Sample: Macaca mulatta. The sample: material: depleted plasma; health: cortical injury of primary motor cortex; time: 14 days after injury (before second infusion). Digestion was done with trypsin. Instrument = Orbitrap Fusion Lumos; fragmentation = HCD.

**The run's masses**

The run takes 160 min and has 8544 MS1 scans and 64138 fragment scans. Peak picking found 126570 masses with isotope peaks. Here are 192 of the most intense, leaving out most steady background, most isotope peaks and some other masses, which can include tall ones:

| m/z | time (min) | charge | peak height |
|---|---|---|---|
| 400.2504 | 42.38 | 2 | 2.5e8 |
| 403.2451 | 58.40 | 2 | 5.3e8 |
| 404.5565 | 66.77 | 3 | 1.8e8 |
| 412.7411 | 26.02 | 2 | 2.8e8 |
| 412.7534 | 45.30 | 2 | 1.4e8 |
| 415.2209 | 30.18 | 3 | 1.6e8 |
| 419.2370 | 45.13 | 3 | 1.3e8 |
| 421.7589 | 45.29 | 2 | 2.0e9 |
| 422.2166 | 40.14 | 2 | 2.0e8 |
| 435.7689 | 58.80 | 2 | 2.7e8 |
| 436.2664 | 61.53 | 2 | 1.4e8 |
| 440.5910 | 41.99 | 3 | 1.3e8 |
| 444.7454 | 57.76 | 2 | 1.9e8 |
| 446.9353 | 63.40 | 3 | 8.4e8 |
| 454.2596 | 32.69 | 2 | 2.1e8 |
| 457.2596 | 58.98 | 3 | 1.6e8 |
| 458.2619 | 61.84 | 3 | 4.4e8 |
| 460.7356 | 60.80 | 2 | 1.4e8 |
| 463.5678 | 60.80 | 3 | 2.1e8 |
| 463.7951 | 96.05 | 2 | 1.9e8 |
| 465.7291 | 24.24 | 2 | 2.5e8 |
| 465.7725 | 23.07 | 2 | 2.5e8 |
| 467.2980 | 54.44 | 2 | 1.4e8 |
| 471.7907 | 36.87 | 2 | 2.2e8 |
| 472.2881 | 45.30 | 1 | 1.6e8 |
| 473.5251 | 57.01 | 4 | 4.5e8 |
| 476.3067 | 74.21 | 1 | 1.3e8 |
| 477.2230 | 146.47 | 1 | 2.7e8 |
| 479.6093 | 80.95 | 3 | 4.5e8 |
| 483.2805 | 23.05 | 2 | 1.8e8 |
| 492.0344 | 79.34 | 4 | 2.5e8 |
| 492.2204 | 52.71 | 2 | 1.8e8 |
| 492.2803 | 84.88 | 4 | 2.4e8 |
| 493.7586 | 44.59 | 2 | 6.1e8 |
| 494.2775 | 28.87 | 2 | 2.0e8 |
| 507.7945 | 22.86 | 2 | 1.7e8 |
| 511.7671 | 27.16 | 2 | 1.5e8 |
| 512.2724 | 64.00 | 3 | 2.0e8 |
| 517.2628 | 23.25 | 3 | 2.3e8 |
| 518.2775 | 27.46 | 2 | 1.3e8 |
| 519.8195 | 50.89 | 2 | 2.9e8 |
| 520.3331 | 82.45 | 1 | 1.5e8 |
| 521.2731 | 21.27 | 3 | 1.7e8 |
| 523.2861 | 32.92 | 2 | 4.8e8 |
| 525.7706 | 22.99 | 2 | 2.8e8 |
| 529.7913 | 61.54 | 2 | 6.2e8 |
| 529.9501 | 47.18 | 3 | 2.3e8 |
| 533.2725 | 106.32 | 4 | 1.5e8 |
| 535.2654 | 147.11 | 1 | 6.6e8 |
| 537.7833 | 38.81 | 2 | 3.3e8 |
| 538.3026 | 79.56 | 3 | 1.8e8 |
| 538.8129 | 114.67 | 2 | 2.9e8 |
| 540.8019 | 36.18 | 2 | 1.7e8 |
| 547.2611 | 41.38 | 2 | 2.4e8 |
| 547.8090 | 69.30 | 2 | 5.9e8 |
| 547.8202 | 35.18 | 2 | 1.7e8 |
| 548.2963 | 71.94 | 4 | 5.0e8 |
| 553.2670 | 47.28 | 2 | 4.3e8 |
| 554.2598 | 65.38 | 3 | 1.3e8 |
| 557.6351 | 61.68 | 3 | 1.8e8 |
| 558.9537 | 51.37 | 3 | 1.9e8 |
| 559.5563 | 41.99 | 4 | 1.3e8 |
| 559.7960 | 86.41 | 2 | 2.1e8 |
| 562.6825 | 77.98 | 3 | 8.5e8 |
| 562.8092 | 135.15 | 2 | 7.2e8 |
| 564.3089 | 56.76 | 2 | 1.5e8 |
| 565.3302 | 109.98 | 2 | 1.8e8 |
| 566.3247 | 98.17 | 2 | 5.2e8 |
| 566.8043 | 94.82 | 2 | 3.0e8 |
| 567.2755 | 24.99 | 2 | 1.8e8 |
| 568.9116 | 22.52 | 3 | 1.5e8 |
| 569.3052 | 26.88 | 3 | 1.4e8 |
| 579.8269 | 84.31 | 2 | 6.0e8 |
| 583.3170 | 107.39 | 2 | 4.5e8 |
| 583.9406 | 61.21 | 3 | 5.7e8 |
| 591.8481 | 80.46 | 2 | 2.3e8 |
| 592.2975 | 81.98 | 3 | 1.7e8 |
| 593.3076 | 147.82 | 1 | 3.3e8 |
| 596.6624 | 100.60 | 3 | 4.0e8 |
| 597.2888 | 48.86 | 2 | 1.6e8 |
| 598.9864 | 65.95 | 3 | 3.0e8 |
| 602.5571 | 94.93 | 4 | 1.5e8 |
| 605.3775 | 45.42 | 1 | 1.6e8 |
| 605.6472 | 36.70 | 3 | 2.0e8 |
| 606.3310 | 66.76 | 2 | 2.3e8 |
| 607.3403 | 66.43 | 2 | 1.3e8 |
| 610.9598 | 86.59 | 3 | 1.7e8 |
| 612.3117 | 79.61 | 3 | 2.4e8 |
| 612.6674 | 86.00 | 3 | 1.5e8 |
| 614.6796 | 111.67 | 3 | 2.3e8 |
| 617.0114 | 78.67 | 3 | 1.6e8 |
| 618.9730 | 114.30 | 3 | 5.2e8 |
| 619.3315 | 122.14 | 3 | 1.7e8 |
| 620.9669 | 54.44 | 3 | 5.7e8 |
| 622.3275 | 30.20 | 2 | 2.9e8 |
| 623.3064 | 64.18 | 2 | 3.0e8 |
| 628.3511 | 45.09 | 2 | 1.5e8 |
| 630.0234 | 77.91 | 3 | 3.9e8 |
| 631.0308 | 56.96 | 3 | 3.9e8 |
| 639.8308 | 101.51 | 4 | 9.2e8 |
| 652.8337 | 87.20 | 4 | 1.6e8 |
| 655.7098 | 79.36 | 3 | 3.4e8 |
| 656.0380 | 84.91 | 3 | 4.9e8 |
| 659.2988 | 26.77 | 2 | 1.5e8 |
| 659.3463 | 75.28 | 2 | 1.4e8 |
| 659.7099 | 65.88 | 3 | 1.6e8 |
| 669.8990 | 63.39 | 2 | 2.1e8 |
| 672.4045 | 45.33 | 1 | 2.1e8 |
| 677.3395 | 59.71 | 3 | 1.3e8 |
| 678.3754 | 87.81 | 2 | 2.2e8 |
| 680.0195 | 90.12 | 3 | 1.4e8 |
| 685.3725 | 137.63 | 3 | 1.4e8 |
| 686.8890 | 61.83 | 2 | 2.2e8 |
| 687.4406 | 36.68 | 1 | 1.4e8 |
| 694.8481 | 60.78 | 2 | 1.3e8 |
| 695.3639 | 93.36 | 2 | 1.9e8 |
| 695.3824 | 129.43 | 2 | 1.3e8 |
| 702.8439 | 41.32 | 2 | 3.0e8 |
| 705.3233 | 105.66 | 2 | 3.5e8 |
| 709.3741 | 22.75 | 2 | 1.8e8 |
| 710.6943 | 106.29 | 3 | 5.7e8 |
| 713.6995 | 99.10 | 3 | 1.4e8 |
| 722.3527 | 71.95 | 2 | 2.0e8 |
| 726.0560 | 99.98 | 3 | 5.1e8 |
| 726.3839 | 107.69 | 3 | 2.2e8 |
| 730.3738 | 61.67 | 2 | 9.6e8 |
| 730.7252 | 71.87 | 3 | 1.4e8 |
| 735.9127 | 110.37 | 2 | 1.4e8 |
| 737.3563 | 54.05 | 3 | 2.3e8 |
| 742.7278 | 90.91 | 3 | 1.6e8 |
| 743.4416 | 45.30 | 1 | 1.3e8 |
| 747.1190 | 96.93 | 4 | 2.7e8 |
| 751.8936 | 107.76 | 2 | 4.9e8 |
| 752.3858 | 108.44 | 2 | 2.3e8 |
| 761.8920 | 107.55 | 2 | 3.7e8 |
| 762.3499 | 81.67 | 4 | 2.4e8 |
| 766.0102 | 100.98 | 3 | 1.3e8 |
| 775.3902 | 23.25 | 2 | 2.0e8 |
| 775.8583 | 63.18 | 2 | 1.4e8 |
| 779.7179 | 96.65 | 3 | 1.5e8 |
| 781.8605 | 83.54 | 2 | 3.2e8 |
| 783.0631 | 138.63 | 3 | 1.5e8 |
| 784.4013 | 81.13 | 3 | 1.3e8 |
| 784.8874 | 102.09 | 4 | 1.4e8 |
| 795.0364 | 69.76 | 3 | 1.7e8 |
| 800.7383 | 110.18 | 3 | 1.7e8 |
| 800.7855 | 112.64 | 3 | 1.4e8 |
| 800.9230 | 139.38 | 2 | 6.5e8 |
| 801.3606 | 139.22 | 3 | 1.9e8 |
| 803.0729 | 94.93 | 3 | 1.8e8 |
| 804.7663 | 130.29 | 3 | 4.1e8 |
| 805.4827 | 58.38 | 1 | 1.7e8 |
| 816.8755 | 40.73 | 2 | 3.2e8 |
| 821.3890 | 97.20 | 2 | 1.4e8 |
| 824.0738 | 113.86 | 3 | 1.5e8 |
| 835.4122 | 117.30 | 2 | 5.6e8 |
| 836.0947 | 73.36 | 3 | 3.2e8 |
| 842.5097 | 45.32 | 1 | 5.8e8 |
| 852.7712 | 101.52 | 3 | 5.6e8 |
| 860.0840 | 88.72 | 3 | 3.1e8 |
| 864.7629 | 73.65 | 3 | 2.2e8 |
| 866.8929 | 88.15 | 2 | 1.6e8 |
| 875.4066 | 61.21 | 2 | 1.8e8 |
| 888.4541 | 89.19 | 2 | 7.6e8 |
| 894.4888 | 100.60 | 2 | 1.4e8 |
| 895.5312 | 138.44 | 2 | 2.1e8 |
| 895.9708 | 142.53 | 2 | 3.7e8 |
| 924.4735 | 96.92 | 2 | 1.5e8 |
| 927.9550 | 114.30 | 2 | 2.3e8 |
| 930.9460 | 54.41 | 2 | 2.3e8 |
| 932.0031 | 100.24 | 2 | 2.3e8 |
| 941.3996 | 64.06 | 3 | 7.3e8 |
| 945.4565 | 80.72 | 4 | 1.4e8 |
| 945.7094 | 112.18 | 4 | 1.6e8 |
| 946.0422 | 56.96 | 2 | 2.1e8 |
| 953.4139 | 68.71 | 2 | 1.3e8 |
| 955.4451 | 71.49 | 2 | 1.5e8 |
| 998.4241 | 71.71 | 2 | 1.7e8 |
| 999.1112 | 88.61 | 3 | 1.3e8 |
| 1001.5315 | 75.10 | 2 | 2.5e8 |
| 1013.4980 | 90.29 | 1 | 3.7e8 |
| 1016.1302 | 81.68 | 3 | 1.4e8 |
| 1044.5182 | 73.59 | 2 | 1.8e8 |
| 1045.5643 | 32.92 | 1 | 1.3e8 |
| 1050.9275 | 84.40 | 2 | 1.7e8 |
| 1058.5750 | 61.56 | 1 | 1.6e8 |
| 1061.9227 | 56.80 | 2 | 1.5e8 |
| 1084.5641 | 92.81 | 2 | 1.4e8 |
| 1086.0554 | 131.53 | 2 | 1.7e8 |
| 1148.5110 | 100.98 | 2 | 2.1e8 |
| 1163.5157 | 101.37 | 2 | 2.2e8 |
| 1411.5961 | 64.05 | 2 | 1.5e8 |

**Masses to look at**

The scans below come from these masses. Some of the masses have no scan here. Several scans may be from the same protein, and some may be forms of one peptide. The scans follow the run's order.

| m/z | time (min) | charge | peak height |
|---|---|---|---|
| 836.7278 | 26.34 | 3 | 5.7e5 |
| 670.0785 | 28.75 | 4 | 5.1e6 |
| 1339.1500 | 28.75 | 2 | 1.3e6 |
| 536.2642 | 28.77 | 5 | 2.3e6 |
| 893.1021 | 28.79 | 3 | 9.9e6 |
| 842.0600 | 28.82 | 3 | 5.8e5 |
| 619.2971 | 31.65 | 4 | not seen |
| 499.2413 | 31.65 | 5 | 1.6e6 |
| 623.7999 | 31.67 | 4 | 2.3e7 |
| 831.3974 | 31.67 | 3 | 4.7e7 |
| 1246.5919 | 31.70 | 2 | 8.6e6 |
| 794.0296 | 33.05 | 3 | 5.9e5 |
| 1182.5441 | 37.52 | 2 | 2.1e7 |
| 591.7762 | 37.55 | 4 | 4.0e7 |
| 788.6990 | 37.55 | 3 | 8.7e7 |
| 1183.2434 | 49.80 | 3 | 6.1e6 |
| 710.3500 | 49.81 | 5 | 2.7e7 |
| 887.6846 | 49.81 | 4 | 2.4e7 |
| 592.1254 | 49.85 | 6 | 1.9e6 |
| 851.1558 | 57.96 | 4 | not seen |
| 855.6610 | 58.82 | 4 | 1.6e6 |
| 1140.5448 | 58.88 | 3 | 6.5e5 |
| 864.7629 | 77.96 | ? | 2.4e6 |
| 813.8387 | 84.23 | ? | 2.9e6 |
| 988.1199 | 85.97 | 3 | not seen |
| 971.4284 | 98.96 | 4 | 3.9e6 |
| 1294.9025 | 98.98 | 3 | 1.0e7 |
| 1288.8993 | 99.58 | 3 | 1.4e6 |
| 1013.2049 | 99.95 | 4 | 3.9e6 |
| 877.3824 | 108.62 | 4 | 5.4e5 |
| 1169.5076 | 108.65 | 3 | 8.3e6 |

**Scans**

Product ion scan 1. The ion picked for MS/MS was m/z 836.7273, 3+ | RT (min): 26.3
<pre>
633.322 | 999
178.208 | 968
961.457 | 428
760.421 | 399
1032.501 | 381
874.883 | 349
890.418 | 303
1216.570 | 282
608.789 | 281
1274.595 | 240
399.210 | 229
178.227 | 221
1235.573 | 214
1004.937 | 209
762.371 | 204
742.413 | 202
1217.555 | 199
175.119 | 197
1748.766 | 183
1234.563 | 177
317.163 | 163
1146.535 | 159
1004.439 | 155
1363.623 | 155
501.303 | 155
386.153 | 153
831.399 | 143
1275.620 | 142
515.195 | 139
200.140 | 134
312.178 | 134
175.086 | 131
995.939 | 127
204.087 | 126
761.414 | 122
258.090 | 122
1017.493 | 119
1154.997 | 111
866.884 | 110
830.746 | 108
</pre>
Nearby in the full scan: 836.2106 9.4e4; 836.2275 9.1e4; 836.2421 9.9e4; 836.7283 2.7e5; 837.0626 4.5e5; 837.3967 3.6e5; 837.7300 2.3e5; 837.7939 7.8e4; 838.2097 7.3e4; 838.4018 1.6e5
Best hit: KATTVTGTPC[Carbamidomethyl]QEW[Oxidation]AAQEPHSHR
Conf.: 90%
Competing matches: none close
Identified fragments:
| m/z | ion |
|---|---|
| 175.119 | y(1) |
| 200.140 | b(2) |
| 258.090 | int. PC[Carbamidomethyl] |
| 312.178 | y(2) |
| 317.163 | y(5)^2 |
| 386.153 | int. PC[Carbamidomethyl]Q |
| 399.210 | y(3) |
| 501.303 | b(5) |
| 515.195 | int. PC[Carbamidomethyl]QE |
| 608.789 | y(10)-H2O^2 |
| 633.322 | y(5) |
| 742.413 | b(8)-H2O |
| 760.421 | b(8) |
| 762.371 | y(6) |
| 874.883 | y(14)^2 |
| 890.418 | y(7) |
| 961.457 | y(8) |
| 995.939 | y(17)-NH3^2 |
| 1004.439 | y(17)^2 |
| 1004.937 | y(17)^2 isotope |
| 1017.493 | b(10) |
| 1032.501 | y(9) |
| 1216.570 | y(10)-H2O |
| 1217.555 | y(10)-NH3 |
| 1234.563 | y(10) |
| 1235.573 | y(10) isotope |
| 1274.595 | b(12) |
| 1363.623 | y(11) |
| 1748.766 | y(14) |

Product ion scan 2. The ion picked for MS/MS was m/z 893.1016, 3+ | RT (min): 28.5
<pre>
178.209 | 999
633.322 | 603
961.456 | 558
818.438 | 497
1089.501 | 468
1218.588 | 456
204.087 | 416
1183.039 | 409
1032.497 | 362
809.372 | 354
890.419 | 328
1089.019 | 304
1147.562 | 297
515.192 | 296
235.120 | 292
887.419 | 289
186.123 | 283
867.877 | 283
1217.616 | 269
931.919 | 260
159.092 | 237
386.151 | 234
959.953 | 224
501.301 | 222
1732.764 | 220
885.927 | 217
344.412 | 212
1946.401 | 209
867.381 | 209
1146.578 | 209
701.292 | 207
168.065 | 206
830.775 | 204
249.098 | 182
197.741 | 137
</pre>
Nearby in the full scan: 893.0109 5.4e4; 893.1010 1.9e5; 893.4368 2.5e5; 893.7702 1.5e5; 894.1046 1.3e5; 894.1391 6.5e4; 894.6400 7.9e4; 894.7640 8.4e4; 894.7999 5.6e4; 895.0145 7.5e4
Against scan 1, this peptide measures about 169.12 Da heavier. The peaks in common include scan 1's y(5), y(7), y(8) and y(9).
Best hit: GKKATTVTGTPC[Carbamidomethyl]QEWAAQEPHSHR
Conf.: 90%
Competing matches: none close
Identified fragments:
| m/z | ion |
|---|---|
| 159.092 | immonium W |
| 186.123 | b(2) |
| 386.151 | int. PC[Carbamidomethyl]Q |
| 515.192 | int. PC[Carbamidomethyl]QE |
| 633.322 | y(5) |
| 885.927 | b(17)-NH3^2 |
| 887.419 | p-NH3^3 |
| 890.419 | y(7) |
| 961.456 | y(8) |
| 1032.497 | y(9) |
| 1218.588 | y(10) |
| 1732.764 | y(14) |

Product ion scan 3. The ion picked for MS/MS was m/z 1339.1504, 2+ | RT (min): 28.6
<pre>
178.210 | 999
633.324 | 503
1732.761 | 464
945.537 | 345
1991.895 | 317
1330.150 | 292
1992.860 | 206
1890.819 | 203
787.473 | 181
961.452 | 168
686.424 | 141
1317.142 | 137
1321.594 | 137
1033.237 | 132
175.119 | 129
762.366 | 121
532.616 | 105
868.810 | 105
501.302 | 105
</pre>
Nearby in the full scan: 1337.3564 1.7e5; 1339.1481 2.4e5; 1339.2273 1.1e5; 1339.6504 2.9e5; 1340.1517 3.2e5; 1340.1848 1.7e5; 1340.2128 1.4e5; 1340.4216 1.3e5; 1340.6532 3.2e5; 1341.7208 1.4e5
The same neutral mass as scan 2, at another charge and at about the same time. Recurring here: scan 2's y(5), y(8) and y(14).
Best hit: GKKATTVTGTPC[Carbamidomethyl]QEWAAQEPHSHR
Conf.: 90%
Competing matches: none close
Identified fragments:
| m/z | ion |
|---|---|
| 175.119 | y(1) |
| 633.324 | y(5) |
| 686.424 | b(7) |
| 762.366 | y(6) |
| 787.473 | b(8) |
| 945.537 | b(10) |
| 961.452 | y(8) |
| 1330.150 | p-H2O^2 |
| 1732.761 | y(14) |
| 1890.819 | y(16) |
| 1991.895 | y(17) |

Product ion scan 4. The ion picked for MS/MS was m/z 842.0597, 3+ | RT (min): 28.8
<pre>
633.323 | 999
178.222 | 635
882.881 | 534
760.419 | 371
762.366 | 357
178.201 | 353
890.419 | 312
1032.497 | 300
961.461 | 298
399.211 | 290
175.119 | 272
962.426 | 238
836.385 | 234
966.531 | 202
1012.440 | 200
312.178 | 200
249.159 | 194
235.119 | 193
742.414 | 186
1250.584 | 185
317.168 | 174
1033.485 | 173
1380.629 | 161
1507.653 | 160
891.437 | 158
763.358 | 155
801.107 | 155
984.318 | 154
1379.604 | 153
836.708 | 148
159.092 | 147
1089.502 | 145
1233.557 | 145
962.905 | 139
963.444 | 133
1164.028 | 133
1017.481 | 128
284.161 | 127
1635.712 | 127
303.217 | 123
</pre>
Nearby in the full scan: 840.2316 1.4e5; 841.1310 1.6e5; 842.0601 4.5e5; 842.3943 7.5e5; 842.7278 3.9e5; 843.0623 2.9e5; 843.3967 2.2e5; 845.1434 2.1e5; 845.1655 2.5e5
Relative to scan 1, the neutral mass is about 16.00 Da heavier. Recurring here: that scan's y(2), y(3), y(5), y(5)^2, y(6), y(7), y(8) and y(9). Moved by the same mass, divided by the ion's charge: that scan's y(10) to 1250.584, y(11) to 1379.604, y(14)^2 to 882.881, y(17)^2 to 1012.440.
Best hit: KATTVTGTPC[Carbamidomethyl]QEW[Dioxidation]AAQEPHSHR
Conf.: 90%
Competing matches: none close
Identified fragments:
| m/z | ion |
|---|---|
| 159.092 | immonium W |
| 175.119 | y(1) |
| 235.119 | int. PH |
| 284.161 | b(3)-NH3 |
| 312.178 | y(2) |
| 317.168 | y(5)^2 |
| 399.211 | y(3) |
| 633.323 | y(5) |
| 742.414 | b(8)-H2O |
| 760.419 | b(8) |
| 762.366 | y(6) |
| 836.385 | p-NH3^3 |
| 882.881 | y(14)^2 |
| 890.419 | y(7) |
| 961.461 | y(8) |
| 1012.440 | y(17)^2 |
| 1032.497 | y(9) |
| 1233.557 | y(10)-NH3 |
| 1250.584 | y(10) |
| 1379.604 | y(11) |
| 1507.653 | y(12) |

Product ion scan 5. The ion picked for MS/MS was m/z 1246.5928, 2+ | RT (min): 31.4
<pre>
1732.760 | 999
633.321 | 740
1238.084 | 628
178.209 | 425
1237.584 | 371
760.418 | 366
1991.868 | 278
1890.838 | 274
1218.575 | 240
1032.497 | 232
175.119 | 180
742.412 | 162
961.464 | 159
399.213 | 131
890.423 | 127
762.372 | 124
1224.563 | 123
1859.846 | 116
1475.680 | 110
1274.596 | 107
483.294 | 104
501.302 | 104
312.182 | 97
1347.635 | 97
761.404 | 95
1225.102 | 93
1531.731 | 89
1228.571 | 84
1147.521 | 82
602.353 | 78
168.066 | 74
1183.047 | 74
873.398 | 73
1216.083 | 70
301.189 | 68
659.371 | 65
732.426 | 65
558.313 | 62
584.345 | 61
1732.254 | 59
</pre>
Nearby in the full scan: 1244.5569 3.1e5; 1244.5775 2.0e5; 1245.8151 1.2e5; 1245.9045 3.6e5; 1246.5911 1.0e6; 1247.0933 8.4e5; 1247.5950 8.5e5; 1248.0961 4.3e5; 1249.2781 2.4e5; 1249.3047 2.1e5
Compared with scan 1, this peptide measures about 15.99 Da lighter. The peaks in common include that scan's y(1), y(2), y(3), y(5), y(6), y(7), y(8) and y(9). Shifted by that mass: that scan's y(10) to 1218.575, y(11) to 1347.635, y(14) to 1732.760.
Best hit: KATTVTGTPC[Carbamidomethyl]QEWAAQEPHSHR
Conf.: 99%
Competing matches: none close
Identified fragments:
| m/z | ion |
|---|---|
| 175.119 | y(1) |
| 301.189 | b(3) |
| 312.182 | y(2) |
| 399.213 | y(3) |
| 483.294 | b(5)-H2O |
| 501.302 | b(5) |
| 584.345 | b(6)-H2O |
| 602.353 | b(6) |
| 633.321 | y(5) |
| 659.371 | b(7) |
| 732.426 | a(8) |
| 742.412 | b(8)-H2O |
| 760.418 | b(8) |
| 762.372 | y(6) |
| 873.398 | y(7)-NH3 |
| 890.423 | y(7) |
| 961.464 | y(8) |
| 1032.497 | y(9) |
| 1218.575 | y(10) |
| 1237.584 | p-H2O^2 |
| 1238.084 | p-NH3^2 |
| 1274.596 | b(12) |
| 1347.635 | y(11) |
| 1475.680 | y(12) |
| 1531.731 | b(14) |
| 1732.760 | y(14) |
| 1859.846 | b(17) |
| 1890.838 | y(16) |
| 1991.868 | y(17) |

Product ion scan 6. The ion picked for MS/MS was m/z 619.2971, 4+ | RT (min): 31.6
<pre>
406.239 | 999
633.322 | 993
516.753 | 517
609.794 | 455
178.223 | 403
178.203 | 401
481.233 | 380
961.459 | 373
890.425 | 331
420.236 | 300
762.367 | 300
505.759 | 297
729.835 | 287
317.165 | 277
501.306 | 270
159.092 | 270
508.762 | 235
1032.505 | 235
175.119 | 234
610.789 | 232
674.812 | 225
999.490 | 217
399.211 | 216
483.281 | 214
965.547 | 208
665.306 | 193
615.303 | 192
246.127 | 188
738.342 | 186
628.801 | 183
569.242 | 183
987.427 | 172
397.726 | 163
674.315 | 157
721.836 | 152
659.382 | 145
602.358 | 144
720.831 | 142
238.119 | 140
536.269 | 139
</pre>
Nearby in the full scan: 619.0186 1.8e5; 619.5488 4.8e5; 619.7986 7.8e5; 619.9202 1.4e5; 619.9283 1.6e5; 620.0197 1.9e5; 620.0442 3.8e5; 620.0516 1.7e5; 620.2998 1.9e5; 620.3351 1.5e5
Against scan 5, the neutral mass is about 18.01 Da lighter. Shared peaks include scan 5's b(7), y(1), y(3), y(5), y(6), y(7), y(8) and y(9).
Best hit: KATTVTGT[Dehydrated]PC[Carbamidomethyl]QEWAAQEPHSHR
Conf.: 65%
Competing matches: KATTVT[Dehydrated]GTPC[Carbamidomethyl]QEWAAQEPHSHR, 15%
Too few site-determining ions to place the modification firmly.
Identified fragments, assuming the first:
| m/z | ion |
|---|---|
| 159.092 | immonium W |
| 175.119 | y(1) |
| 238.119 | int. GT[Dehydrated]P |
| 317.165 | y(5)^2 |
| 399.211 | y(3) |
| 420.236 | b(9)^2 |
| 481.233 | y(8)^2 |
| 501.306 | b(5) |
| 516.753 | y(9)^2 |
| 536.269 | y(4) |
| 602.358 | b(6) |
| 609.794 | y(10)^2 |
| 615.303 | y(5)-H2O |
| 628.801 | b(12)^2 |
| 633.322 | y(5) |
| 659.382 | b(7) |
| 665.306 | y(11)-H2O^2 |
| 674.315 | y(11)^2 |
| 674.812 | y(11)^2 isotope |
| 721.836 | b(13)^2 |
| 729.835 | y(12)-NH3^2 |
| 738.342 | y(12)^2 |
| 762.367 | y(6) |
| 890.425 | y(7) |
| 961.459 | y(8) |
| 987.427 | y(17)^2 |
| 999.490 | b(10) |
| 1032.505 | y(9) |

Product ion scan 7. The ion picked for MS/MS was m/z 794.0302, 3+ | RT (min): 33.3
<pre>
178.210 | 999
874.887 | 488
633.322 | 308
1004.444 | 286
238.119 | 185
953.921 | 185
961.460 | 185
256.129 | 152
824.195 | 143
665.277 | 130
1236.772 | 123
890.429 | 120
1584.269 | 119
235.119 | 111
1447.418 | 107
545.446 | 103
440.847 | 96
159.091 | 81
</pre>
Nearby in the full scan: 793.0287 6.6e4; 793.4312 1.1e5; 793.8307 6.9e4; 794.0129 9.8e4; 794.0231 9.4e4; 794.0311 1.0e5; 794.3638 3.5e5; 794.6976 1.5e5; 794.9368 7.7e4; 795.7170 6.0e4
Best hit: ATTVTGTPC[Carbamidomethyl]QEW[Oxidation]AAQEPHSHR
Conf.: 35%
Competing matches: ATTVTGTP[Oxidation]C[Carbamidomethyl]QEWAAQEPHSHR, 5%
Too few site-determining ions to place the modification firmly.
Identified fragments, assuming the first:
| m/z | ion |
|---|---|
| 159.091 | immonium W |
| 235.119 | int. PH |
| 256.129 | b(3)-H2O |
| 633.322 | y(5) |
| 874.887 | y(14)^2 |
| 890.429 | y(7) |
| 953.921 | y(16)^2 |
| 961.460 | y(8) |
| 1004.444 | y(17)^2 |

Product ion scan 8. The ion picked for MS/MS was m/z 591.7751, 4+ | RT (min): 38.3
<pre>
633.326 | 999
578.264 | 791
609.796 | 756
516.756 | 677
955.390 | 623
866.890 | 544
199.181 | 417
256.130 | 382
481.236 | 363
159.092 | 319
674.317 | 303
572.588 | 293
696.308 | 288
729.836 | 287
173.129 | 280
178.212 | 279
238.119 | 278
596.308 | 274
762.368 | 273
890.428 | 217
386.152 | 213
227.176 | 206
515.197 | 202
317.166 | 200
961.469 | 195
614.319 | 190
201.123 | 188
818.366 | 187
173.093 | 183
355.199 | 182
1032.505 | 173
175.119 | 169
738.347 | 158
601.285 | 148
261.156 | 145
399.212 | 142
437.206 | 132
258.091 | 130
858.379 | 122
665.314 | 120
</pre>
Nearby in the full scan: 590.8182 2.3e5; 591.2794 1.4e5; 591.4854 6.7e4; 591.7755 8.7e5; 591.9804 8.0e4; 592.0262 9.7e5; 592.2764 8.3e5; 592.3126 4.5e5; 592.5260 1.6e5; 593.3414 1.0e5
Relative to scan 5, this peptide measures about 128.10 Da lighter. The peaks in common include that scan's y(1), y(3), y(5), y(6), y(7), y(8) and y(9). Shifted by that mass: that scan's b(3) to 173.093 (b(2) here).
Best hit: ATTVTGTPC[Carbamidomethyl]QEWAAQEPHSHR
Conf.: 99%
Competing matches: none close
Identified fragments:
| m/z | ion |
|---|---|
| 159.092 | immonium W |
| 173.093 | b(2) |
| 173.129 | int. TV-CO |
| 175.119 | y(1) |
| 201.123 | int. TV |
| 256.130 | b(3)-H2O |
| 258.091 | int. PC[Carbamidomethyl] |
| 317.166 | y(5)^2 |
| 355.199 | b(4)-H2O |
| 386.152 | int. PC[Carbamidomethyl]Q |
| 399.212 | y(3) |
| 437.206 | y(7)-NH3^2 |
| 481.236 | y(8)^2 |
| 515.197 | int. PC[Carbamidomethyl]QE |
| 516.756 | y(9)^2 |
| 578.264 | y(14)^3 |
| 601.285 | y(10)-NH3^2 |
| 609.796 | y(10)^2 |
| 614.319 | b(7)-H2O |
| 633.326 | y(5) |
| 665.314 | y(11)-H2O^2 |
| 674.317 | y(11)^2 |
| 729.836 | y(12)-NH3^2 |
| 738.347 | y(12)^2 |
| 762.368 | y(6) |
| 818.366 | y(13)^2 |
| 858.379 | y(14)-NH3^2 |
| 866.890 | y(14)^2 |
| 890.428 | y(7) |
| 961.469 | y(8) |
| 1032.505 | y(9) |

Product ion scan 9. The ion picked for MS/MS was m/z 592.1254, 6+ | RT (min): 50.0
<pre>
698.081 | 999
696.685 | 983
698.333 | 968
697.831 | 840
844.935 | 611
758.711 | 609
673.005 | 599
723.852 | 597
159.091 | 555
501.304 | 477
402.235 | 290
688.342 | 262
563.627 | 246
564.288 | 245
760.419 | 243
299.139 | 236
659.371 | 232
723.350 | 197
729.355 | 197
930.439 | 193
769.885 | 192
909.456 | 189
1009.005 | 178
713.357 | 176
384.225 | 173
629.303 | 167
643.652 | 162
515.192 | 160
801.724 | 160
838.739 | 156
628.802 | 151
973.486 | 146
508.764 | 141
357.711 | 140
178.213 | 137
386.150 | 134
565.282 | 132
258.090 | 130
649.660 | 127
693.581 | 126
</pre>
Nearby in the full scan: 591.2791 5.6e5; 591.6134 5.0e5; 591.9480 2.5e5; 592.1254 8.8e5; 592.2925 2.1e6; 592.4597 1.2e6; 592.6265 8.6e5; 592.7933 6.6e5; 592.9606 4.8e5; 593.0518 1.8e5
Compared with scan 5, the neutral mass is about 1055.54 Da heavier. Shared peaks include that scan's b(5), b(7) and b(8).
Best hit: KATTVTGTPC[Carbamidomethyl]QEWAAQEPHSHRIFTPETNPR
Conf.: 90%
Competing matches: none close
Identified fragments:
| m/z | ion |
|---|---|
| 159.091 | immonium W |
| 258.090 | int. PC[Carbamidomethyl] |
| 384.225 | b(4)-H2O |
| 386.150 | int. PC[Carbamidomethyl]Q |
| 402.235 | b(4) |
| 501.304 | b(5) |
| 515.192 | int. PC[Carbamidomethyl]QE |
| 563.627 | y(14)^3 |
| 628.802 | b(12)-H2O^2 |
| 629.303 | b(12)-H2O^2 isotope |
| 659.371 | b(7) |
| 673.005 | y(17)^3 |
| 696.685 | y(18)^3 |
| 713.357 | y(6) |
| 758.711 | y(19)^3 |
| 760.419 | b(8) |
| 801.724 | y(20)^3 |
| 844.935 | y(14)^2 |
| 909.456 | y(15)^2 |
| 930.439 | b(17)^2 |
| 973.486 | y(16)^2 |
| 1009.005 | y(17)^2 |

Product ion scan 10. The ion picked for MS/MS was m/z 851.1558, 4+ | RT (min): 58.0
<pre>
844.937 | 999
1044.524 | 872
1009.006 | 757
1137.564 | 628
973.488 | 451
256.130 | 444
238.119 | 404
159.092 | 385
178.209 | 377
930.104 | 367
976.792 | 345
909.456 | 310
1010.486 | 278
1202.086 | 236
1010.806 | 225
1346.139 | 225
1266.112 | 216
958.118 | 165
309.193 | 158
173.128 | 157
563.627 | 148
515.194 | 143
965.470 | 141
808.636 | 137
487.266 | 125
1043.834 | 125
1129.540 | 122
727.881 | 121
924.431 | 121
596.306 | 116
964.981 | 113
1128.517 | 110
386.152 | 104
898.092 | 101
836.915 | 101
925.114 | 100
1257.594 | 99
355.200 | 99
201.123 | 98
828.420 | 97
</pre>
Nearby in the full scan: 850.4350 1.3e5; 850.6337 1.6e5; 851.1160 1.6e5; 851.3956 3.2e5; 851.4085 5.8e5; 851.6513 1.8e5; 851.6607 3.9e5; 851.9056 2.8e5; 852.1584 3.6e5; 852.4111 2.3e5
Best hit: unknown

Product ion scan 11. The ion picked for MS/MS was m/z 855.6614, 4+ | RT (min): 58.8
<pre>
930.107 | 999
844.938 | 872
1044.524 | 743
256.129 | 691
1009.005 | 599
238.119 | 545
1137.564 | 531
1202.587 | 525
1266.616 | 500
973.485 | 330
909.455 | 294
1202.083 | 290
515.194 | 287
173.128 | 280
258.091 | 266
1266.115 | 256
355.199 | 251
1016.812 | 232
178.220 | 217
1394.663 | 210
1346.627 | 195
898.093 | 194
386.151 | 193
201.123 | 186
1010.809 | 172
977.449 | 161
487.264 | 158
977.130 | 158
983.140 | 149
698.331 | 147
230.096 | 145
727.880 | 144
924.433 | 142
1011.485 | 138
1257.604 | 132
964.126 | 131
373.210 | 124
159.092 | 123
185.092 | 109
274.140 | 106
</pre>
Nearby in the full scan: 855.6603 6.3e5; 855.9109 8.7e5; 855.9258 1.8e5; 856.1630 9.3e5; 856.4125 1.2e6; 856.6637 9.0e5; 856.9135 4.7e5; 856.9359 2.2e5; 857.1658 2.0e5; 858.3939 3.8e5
Against scan 9, the neutral mass is about 128.09 Da lighter. Shared peaks include that scan's y(14)^2, y(15)^2, y(16)^2 and y(17)^2. Moved by the same mass: that scan's b(4) to 274.140 (b(3) here), b(5) to 373.210 (b(4) here).
Best hit: ATTVTGTPC[Carbamidomethyl]QEWAAQEPHSHRIFTPETNPR
Conf.: 90%
Competing matches: none close
Identified fragments:
| m/z | ion |
|---|---|
| 159.092 | immonium W |
| 173.128 | int. TV-CO |
| 201.123 | int. TV |
| 230.096 | int. PC[Carbamidomethyl]-CO |
| 256.129 | b(3)-H2O |
| 258.091 | int. PC[Carbamidomethyl] |
| 274.140 | b(3) |
| 355.199 | b(4)-H2O |
| 373.210 | b(4) |
| 386.151 | int. PC[Carbamidomethyl]Q |
| 487.264 | y(4) |
| 515.194 | int. PC[Carbamidomethyl]QE |
| 727.880 | y(12)^2 |
| 844.938 | y(14)^2 |
| 909.455 | y(15)^2 |
| 930.107 | y(23)^3 |
| 973.485 | y(16)^2 |
| 1009.005 | y(17)^2 |
| 1044.524 | y(18)^2 |
| 1137.564 | y(19)^2 |
| 1202.083 | y(20)^2 |
| 1202.587 | y(20)^2 isotope |
| 1257.604 | y(21)-NH3^2 |
| 1266.115 | y(21)^2 |
| 1266.616 | y(21)^2 isotope |
| 1394.663 | y(23)^2 |

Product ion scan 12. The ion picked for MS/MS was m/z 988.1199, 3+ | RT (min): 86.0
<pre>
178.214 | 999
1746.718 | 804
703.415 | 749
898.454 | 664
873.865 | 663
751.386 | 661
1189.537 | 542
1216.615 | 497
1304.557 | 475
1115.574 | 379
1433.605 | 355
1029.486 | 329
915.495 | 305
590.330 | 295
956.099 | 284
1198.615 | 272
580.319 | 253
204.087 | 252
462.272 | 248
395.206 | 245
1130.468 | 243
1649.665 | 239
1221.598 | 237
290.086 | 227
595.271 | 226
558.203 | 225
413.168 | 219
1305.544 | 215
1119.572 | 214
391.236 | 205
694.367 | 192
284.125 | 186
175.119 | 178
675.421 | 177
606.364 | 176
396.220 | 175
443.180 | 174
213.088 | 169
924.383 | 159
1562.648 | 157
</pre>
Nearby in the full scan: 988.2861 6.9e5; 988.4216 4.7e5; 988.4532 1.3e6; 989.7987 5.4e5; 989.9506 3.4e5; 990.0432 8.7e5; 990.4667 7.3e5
Best hit: PPPVAQLPDAETPSEEDC[Carbamidomethyl]MFGNGKGYR
Conf.: 99%
Competing matches: none close
Identified fragments:
| m/z | ion |
|---|---|
| 175.119 | y(1) |
| 213.088 | int. PD |
| 284.125 | int. PDA |
| 391.236 | b(4) |
| 395.206 | y(3) |
| 413.168 | int. PDAE |
| 443.180 | int. PSEE |
| 462.272 | b(5) |
| 558.203 | int. PSEED |
| 580.319 | y(5) |
| 590.330 | b(6) |
| 595.271 | y(10)^2 |
| 606.364 | int. PPVAQL |
| 675.421 | a(7) |
| 694.367 | y(6) |
| 703.415 | b(7) |
| 751.386 | y(7) |
| 873.865 | y(15)^2 |
| 898.454 | y(8) |
| 915.495 | b(9) |
| 924.383 | y(16)^2 |
| 1029.486 | y(9) |
| 1115.574 | b(11) |
| 1130.468 | y(20)^2 |
| 1189.537 | y(10) |
| 1198.615 | b(12)-H2O |
| 1216.615 | b(12) |
| 1304.557 | y(11) |
| 1433.605 | y(12) |
| 1562.648 | y(13) |
| 1649.665 | y(14) |
| 1746.718 | y(15) |

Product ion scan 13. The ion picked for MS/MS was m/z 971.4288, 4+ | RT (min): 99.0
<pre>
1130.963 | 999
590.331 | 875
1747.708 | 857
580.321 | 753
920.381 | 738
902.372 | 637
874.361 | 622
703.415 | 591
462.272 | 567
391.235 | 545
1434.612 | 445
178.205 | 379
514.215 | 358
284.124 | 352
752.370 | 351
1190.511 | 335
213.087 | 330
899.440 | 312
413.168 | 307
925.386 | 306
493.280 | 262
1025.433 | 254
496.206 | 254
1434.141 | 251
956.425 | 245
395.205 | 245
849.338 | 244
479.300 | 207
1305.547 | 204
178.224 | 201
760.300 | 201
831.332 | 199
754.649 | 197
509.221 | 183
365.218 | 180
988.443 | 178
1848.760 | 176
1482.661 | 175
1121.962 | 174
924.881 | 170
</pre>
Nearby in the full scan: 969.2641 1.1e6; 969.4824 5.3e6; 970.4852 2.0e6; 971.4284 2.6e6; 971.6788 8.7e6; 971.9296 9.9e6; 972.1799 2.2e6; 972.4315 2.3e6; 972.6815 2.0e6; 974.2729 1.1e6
Best hit: C[Carbamidomethyl]SGTEGSVAAPPPVAQLPDAETPSEEDC[Carbamidomethyl]MFGN[Deamidated]GKGYR
Conf.: 90%
Competing matches: none close
Identified fragments:
| m/z | ion |
|---|---|
| 213.087 | int. PD |
| 284.124 | int. PDA |
| 365.218 | int. PPVA |
| 391.235 | int. PPPV |
| 395.205 | y(3) |
| 413.168 | int. PDAE |
| 462.272 | int. PPPVA |
| 493.280 | int. PPVAQ |
| 514.215 | int. PDAET |
| 580.321 | y(5) |
| 590.331 | int. PPPVAQ |
| 752.370 | y(7) |
| 760.300 | b(8)-H2O |
| 831.332 | b(9)-H2O |
| 849.338 | b(9) |
| 874.361 | y(15)^2 |
| 899.440 | y(8) |
| 902.372 | b(10)-H2O |
| 920.381 | b(10) |
| 924.881 | y(16)^2 |
| 925.386 | y(16)^2 isotope |
| 988.443 | y(27)^3 |
| 1121.962 | y(20)-H2O^2 |
| 1130.963 | y(20)^2 |
| 1190.511 | y(10) |
| 1305.547 | y(11) |
| 1747.708 | y(15) |
| 1848.760 | y(16) |

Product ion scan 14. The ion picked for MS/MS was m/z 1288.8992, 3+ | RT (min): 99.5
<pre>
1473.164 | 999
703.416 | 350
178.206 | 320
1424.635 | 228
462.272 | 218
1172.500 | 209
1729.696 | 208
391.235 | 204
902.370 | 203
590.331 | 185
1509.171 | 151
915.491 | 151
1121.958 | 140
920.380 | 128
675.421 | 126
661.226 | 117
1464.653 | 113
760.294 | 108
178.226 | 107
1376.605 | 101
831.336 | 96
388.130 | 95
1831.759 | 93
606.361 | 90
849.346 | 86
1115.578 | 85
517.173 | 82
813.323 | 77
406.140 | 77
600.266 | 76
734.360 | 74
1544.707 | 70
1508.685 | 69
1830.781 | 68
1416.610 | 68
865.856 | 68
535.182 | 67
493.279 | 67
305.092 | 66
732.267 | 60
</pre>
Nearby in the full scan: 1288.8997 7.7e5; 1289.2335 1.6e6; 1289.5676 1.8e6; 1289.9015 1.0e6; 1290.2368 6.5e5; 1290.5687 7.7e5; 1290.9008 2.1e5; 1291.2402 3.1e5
Best hit: C[Carbamidomethyl]SGTEGSVAAPPPVAQLPDAETPSEEDC[Carbamidomethyl]MFGN[Ammonia-loss]GKGYR
Conf.: 35%
Competing matches: none close
Identified fragments:
| m/z | ion |
|---|---|
| 305.092 | b(3) |
| 388.130 | b(4)-H2O |
| 391.235 | int. PPPV |
| 406.140 | b(4) |
| 462.272 | int. PPPVA |
| 493.279 | int. PPVAQ |
| 517.173 | b(5)-H2O |
| 535.182 | b(5) |
| 590.331 | int. PPPVAQ |
| 606.361 | int. PPVAQL |
| 661.226 | b(7)-H2O |
| 734.360 | y(7) |
| 760.294 | b(8)-H2O |
| 831.336 | b(9)-H2O |
| 849.346 | b(9) |
| 902.370 | b(10)-H2O |
| 920.380 | b(10) |
| 1121.958 | y(20)^2 |
| 1172.500 | y(10) |
| 1424.635 | y(26)^2 |
| 1464.653 | y(27)-NH3^2 |
| 1473.164 | y(27)^2 |
| 1508.685 | y(28)^2 |
| 1729.696 | y(15) |

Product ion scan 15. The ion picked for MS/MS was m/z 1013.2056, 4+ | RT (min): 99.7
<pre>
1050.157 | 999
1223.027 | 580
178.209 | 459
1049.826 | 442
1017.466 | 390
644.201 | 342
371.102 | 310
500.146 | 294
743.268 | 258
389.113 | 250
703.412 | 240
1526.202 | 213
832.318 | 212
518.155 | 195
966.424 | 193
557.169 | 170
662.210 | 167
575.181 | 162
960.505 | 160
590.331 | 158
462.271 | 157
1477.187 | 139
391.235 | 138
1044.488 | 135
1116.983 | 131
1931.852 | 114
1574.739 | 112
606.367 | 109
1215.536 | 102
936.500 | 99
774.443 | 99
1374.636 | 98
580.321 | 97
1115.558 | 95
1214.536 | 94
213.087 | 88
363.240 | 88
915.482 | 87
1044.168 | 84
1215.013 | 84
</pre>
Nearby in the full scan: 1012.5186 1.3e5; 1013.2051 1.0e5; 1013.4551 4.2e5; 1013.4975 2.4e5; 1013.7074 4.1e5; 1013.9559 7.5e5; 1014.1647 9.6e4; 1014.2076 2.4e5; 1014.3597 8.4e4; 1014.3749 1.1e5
Best hit: C[Pyro-carbamidomethyl]SGTEGSVAAPPPVAQLPDAETPSEEDC[Carbamidomethyl]MFGNGKGYRGK
Conf.: 35%
Competing matches: none close
Identified fragments:
| m/z | ion |
|---|---|
| 213.087 | int. PD |
| 371.102 | b(4)-H2O |
| 389.113 | b(4) |
| 391.235 | int. PPPV |
| 462.271 | int. PPPVA |
| 500.146 | b(5)-H2O |
| 518.155 | b(5) |
| 557.169 | b(6)-H2O |
| 575.181 | b(6) |
| 580.321 | y(5) |
| 590.331 | int. PPPVAQ |
| 644.201 | b(7)-H2O |
| 662.210 | b(7) |
| 743.268 | b(8)-H2O |
| 832.318 | b(9) |
| 936.500 | y(9) |
| 966.424 | y(17)^2 |
| 1017.466 | y(28)^3 |
| 1049.826 | y(29)^3 |
| 1050.157 | y(29)^3 isotope |
| 1116.983 | y(20)^2 |
| 1223.027 | y(22)^2 |
| 1374.636 | y(12) |
| 1477.187 | y(27)^2 |
| 1931.852 | y(17) |

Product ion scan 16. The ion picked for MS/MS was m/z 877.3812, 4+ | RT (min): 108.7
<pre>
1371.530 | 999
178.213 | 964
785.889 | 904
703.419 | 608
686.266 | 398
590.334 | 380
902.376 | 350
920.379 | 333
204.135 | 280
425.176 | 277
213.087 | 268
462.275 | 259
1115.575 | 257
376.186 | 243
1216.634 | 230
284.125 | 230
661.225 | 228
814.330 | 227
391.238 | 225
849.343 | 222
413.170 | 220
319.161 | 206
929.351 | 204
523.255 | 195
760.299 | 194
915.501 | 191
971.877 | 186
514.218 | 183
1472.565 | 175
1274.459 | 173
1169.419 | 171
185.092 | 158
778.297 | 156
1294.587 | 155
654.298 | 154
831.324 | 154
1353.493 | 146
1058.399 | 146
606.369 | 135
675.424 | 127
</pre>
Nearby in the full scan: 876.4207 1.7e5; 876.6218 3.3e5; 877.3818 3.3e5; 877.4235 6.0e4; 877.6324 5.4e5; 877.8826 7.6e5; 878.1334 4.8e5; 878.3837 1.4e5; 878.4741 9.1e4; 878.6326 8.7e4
Compared with scan 13, this peptide measures about 376.19 Da lighter. The peaks in common include that scan's b(9) and b(10). Shifted by that mass: that scan's y(5) to 204.135 (y(2) here), y(7) to 376.186 (y(4) here), y(8) to 523.255 (y(5) here), y(10) to 814.330 (y(7) here), y(11) to 929.351 (y(8) here).
Best hit: C[Carbamidomethyl]SGTEGSVAAPPPVAQLPDAETPSEEDC[Carbamidomethyl]MFGN[Deamidated]GK
Conf.: 90%
Competing matches: none close
Identified fragments:
| m/z | ion |
|---|---|
| 185.092 | int. PS |
| 204.135 | y(2) |
| 213.087 | int. PD |
| 284.125 | int. PDA |
| 319.161 | y(3) |
| 376.186 | y(4) |
| 391.238 | int. PPPV |
| 413.170 | int. PDAE |
| 462.275 | int. PPPVA |
| 514.218 | int. PDAET |
| 523.255 | y(5) |
| 590.334 | int. PPPVAQ |
| 654.298 | y(6) |
| 661.225 | b(7)-H2O |
| 686.266 | y(12)^2 |
| 760.299 | b(8)-H2O |
| 778.297 | b(8) |
| 814.330 | y(7) |
| 831.324 | b(9)-H2O |
| 849.343 | b(9) |
| 902.376 | b(10)-H2O |
| 920.379 | b(10) |
| 929.351 | y(8) |
| 1058.399 | y(9) |
| 1169.419 | y(10)-H2O |
| 1274.459 | y(11) |
| 1353.493 | y(12)-H2O |
| 1371.530 | y(12) |
| 1472.565 | y(13) |

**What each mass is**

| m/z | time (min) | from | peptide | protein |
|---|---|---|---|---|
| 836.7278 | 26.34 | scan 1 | KATTVTGTPC[Carbamidomethyl]QEW[Oxidation]AAQEPHSHR | PLG |
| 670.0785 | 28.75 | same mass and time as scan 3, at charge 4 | GKKATTVTGTPC[Carbamidomethyl]QEWAAQEPHSHR | PLG |
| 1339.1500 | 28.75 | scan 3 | GKKATTVTGTPC[Carbamidomethyl]QEWAAQEPHSHR | PLG |
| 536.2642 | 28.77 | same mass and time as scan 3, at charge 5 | GKKATTVTGTPC[Carbamidomethyl]QEWAAQEPHSHR | PLG |
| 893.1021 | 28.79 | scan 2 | GKKATTVTGTPC[Carbamidomethyl]QEWAAQEPHSHR | PLG |
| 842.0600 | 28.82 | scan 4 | KATTVTGTPC[Carbamidomethyl]QEW[Dioxidation]AAQEPHSHR | PLG |
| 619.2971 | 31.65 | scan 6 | KATTVTGT[Dehydrated]PC[Carbamidomethyl]QEWAAQEPHSHR (site uncertain) | PLG |
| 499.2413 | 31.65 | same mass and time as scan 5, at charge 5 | KATTVTGTPC[Carbamidomethyl]QEWAAQEPHSHR | PLG |
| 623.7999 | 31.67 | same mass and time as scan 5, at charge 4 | KATTVTGTPC[Carbamidomethyl]QEWAAQEPHSHR | PLG |
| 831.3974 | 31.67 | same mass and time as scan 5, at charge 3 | KATTVTGTPC[Carbamidomethyl]QEWAAQEPHSHR | PLG |
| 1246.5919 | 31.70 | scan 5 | KATTVTGTPC[Carbamidomethyl]QEWAAQEPHSHR | PLG |
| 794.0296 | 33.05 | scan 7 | ATTVTGTPC[Carbamidomethyl]QEW[Oxidation]AAQEPHSHR (only a guess) | PLG, if the peptide is right |
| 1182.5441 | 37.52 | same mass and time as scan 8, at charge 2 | ATTVTGTPC[Carbamidomethyl]QEWAAQEPHSHR | PLG |
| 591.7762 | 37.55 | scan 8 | ATTVTGTPC[Carbamidomethyl]QEWAAQEPHSHR | PLG |
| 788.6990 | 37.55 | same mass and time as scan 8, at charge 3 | ATTVTGTPC[Carbamidomethyl]QEWAAQEPHSHR | PLG |
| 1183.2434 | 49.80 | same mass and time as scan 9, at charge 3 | KATTVTGTPC[Carbamidomethyl]QEWAAQEPHSHRIFTPETNPR | PLG |
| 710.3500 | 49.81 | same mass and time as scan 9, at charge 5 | KATTVTGTPC[Carbamidomethyl]QEWAAQEPHSHRIFTPETNPR | PLG |
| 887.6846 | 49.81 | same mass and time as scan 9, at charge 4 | KATTVTGTPC[Carbamidomethyl]QEWAAQEPHSHRIFTPETNPR | PLG |
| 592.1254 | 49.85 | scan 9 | KATTVTGTPC[Carbamidomethyl]QEWAAQEPHSHRIFTPETNPR | PLG |
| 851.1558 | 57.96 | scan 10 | unassigned | - |
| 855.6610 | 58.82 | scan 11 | ATTVTGTPC[Carbamidomethyl]QEWAAQEPHSHRIFTPETNPR | PLG |
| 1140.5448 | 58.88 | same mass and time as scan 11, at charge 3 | ATTVTGTPC[Carbamidomethyl]QEWAAQEPHSHRIFTPETNPR | PLG |
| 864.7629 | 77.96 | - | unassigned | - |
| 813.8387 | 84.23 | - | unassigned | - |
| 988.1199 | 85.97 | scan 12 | PPPVAQLPDAETPSEEDC[Carbamidomethyl]MFGNGKGYR | PLG |
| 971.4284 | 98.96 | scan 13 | C[Carbamidomethyl]SGTEGSVAAPPPVAQLPDAETPSEEDC[Carbamidomethyl]MFGN[Deamidated]GKGYR | PLG |
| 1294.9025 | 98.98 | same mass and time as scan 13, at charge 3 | C[Carbamidomethyl]SGTEGSVAAPPPVAQLPDAETPSEEDC[Carbamidomethyl]MFGN[Deamidated]GKGYR | PLG |
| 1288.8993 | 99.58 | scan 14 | C[Carbamidomethyl]SGTEGSVAAPPPVAQLPDAETPSEEDC[Carbamidomethyl]MFGN[Ammonia-loss]GKGYR (only a guess) | PLG, if the peptide is right |
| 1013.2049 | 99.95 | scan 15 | C[Pyro-carbamidomethyl]SGTEGSVAAPPPVAQLPDAETPSEEDC[Carbamidomethyl]MFGNGKGYRGK (only a guess) | PLG, if the peptide is right |
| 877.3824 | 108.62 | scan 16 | C[Carbamidomethyl]SGTEGSVAAPPPVAQLPDAETPSEEDC[Carbamidomethyl]MFGN[Deamidated]GK | PLG |
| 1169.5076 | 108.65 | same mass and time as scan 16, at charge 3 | C[Carbamidomethyl]SGTEGSVAAPPPVAQLPDAETPSEEDC[Carbamidomethyl]MFGN[Deamidated]GK | PLG |

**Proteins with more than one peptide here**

- Scans 1, 2, 3, 4, 5, 6, 8, 9, 11, 12, 13 and 16: 8 peptides of Plasminogen (PLG, P12545). These scans cover residues 454-523 of its 810 residues. Scans 7, 14 and 15 may belong here too.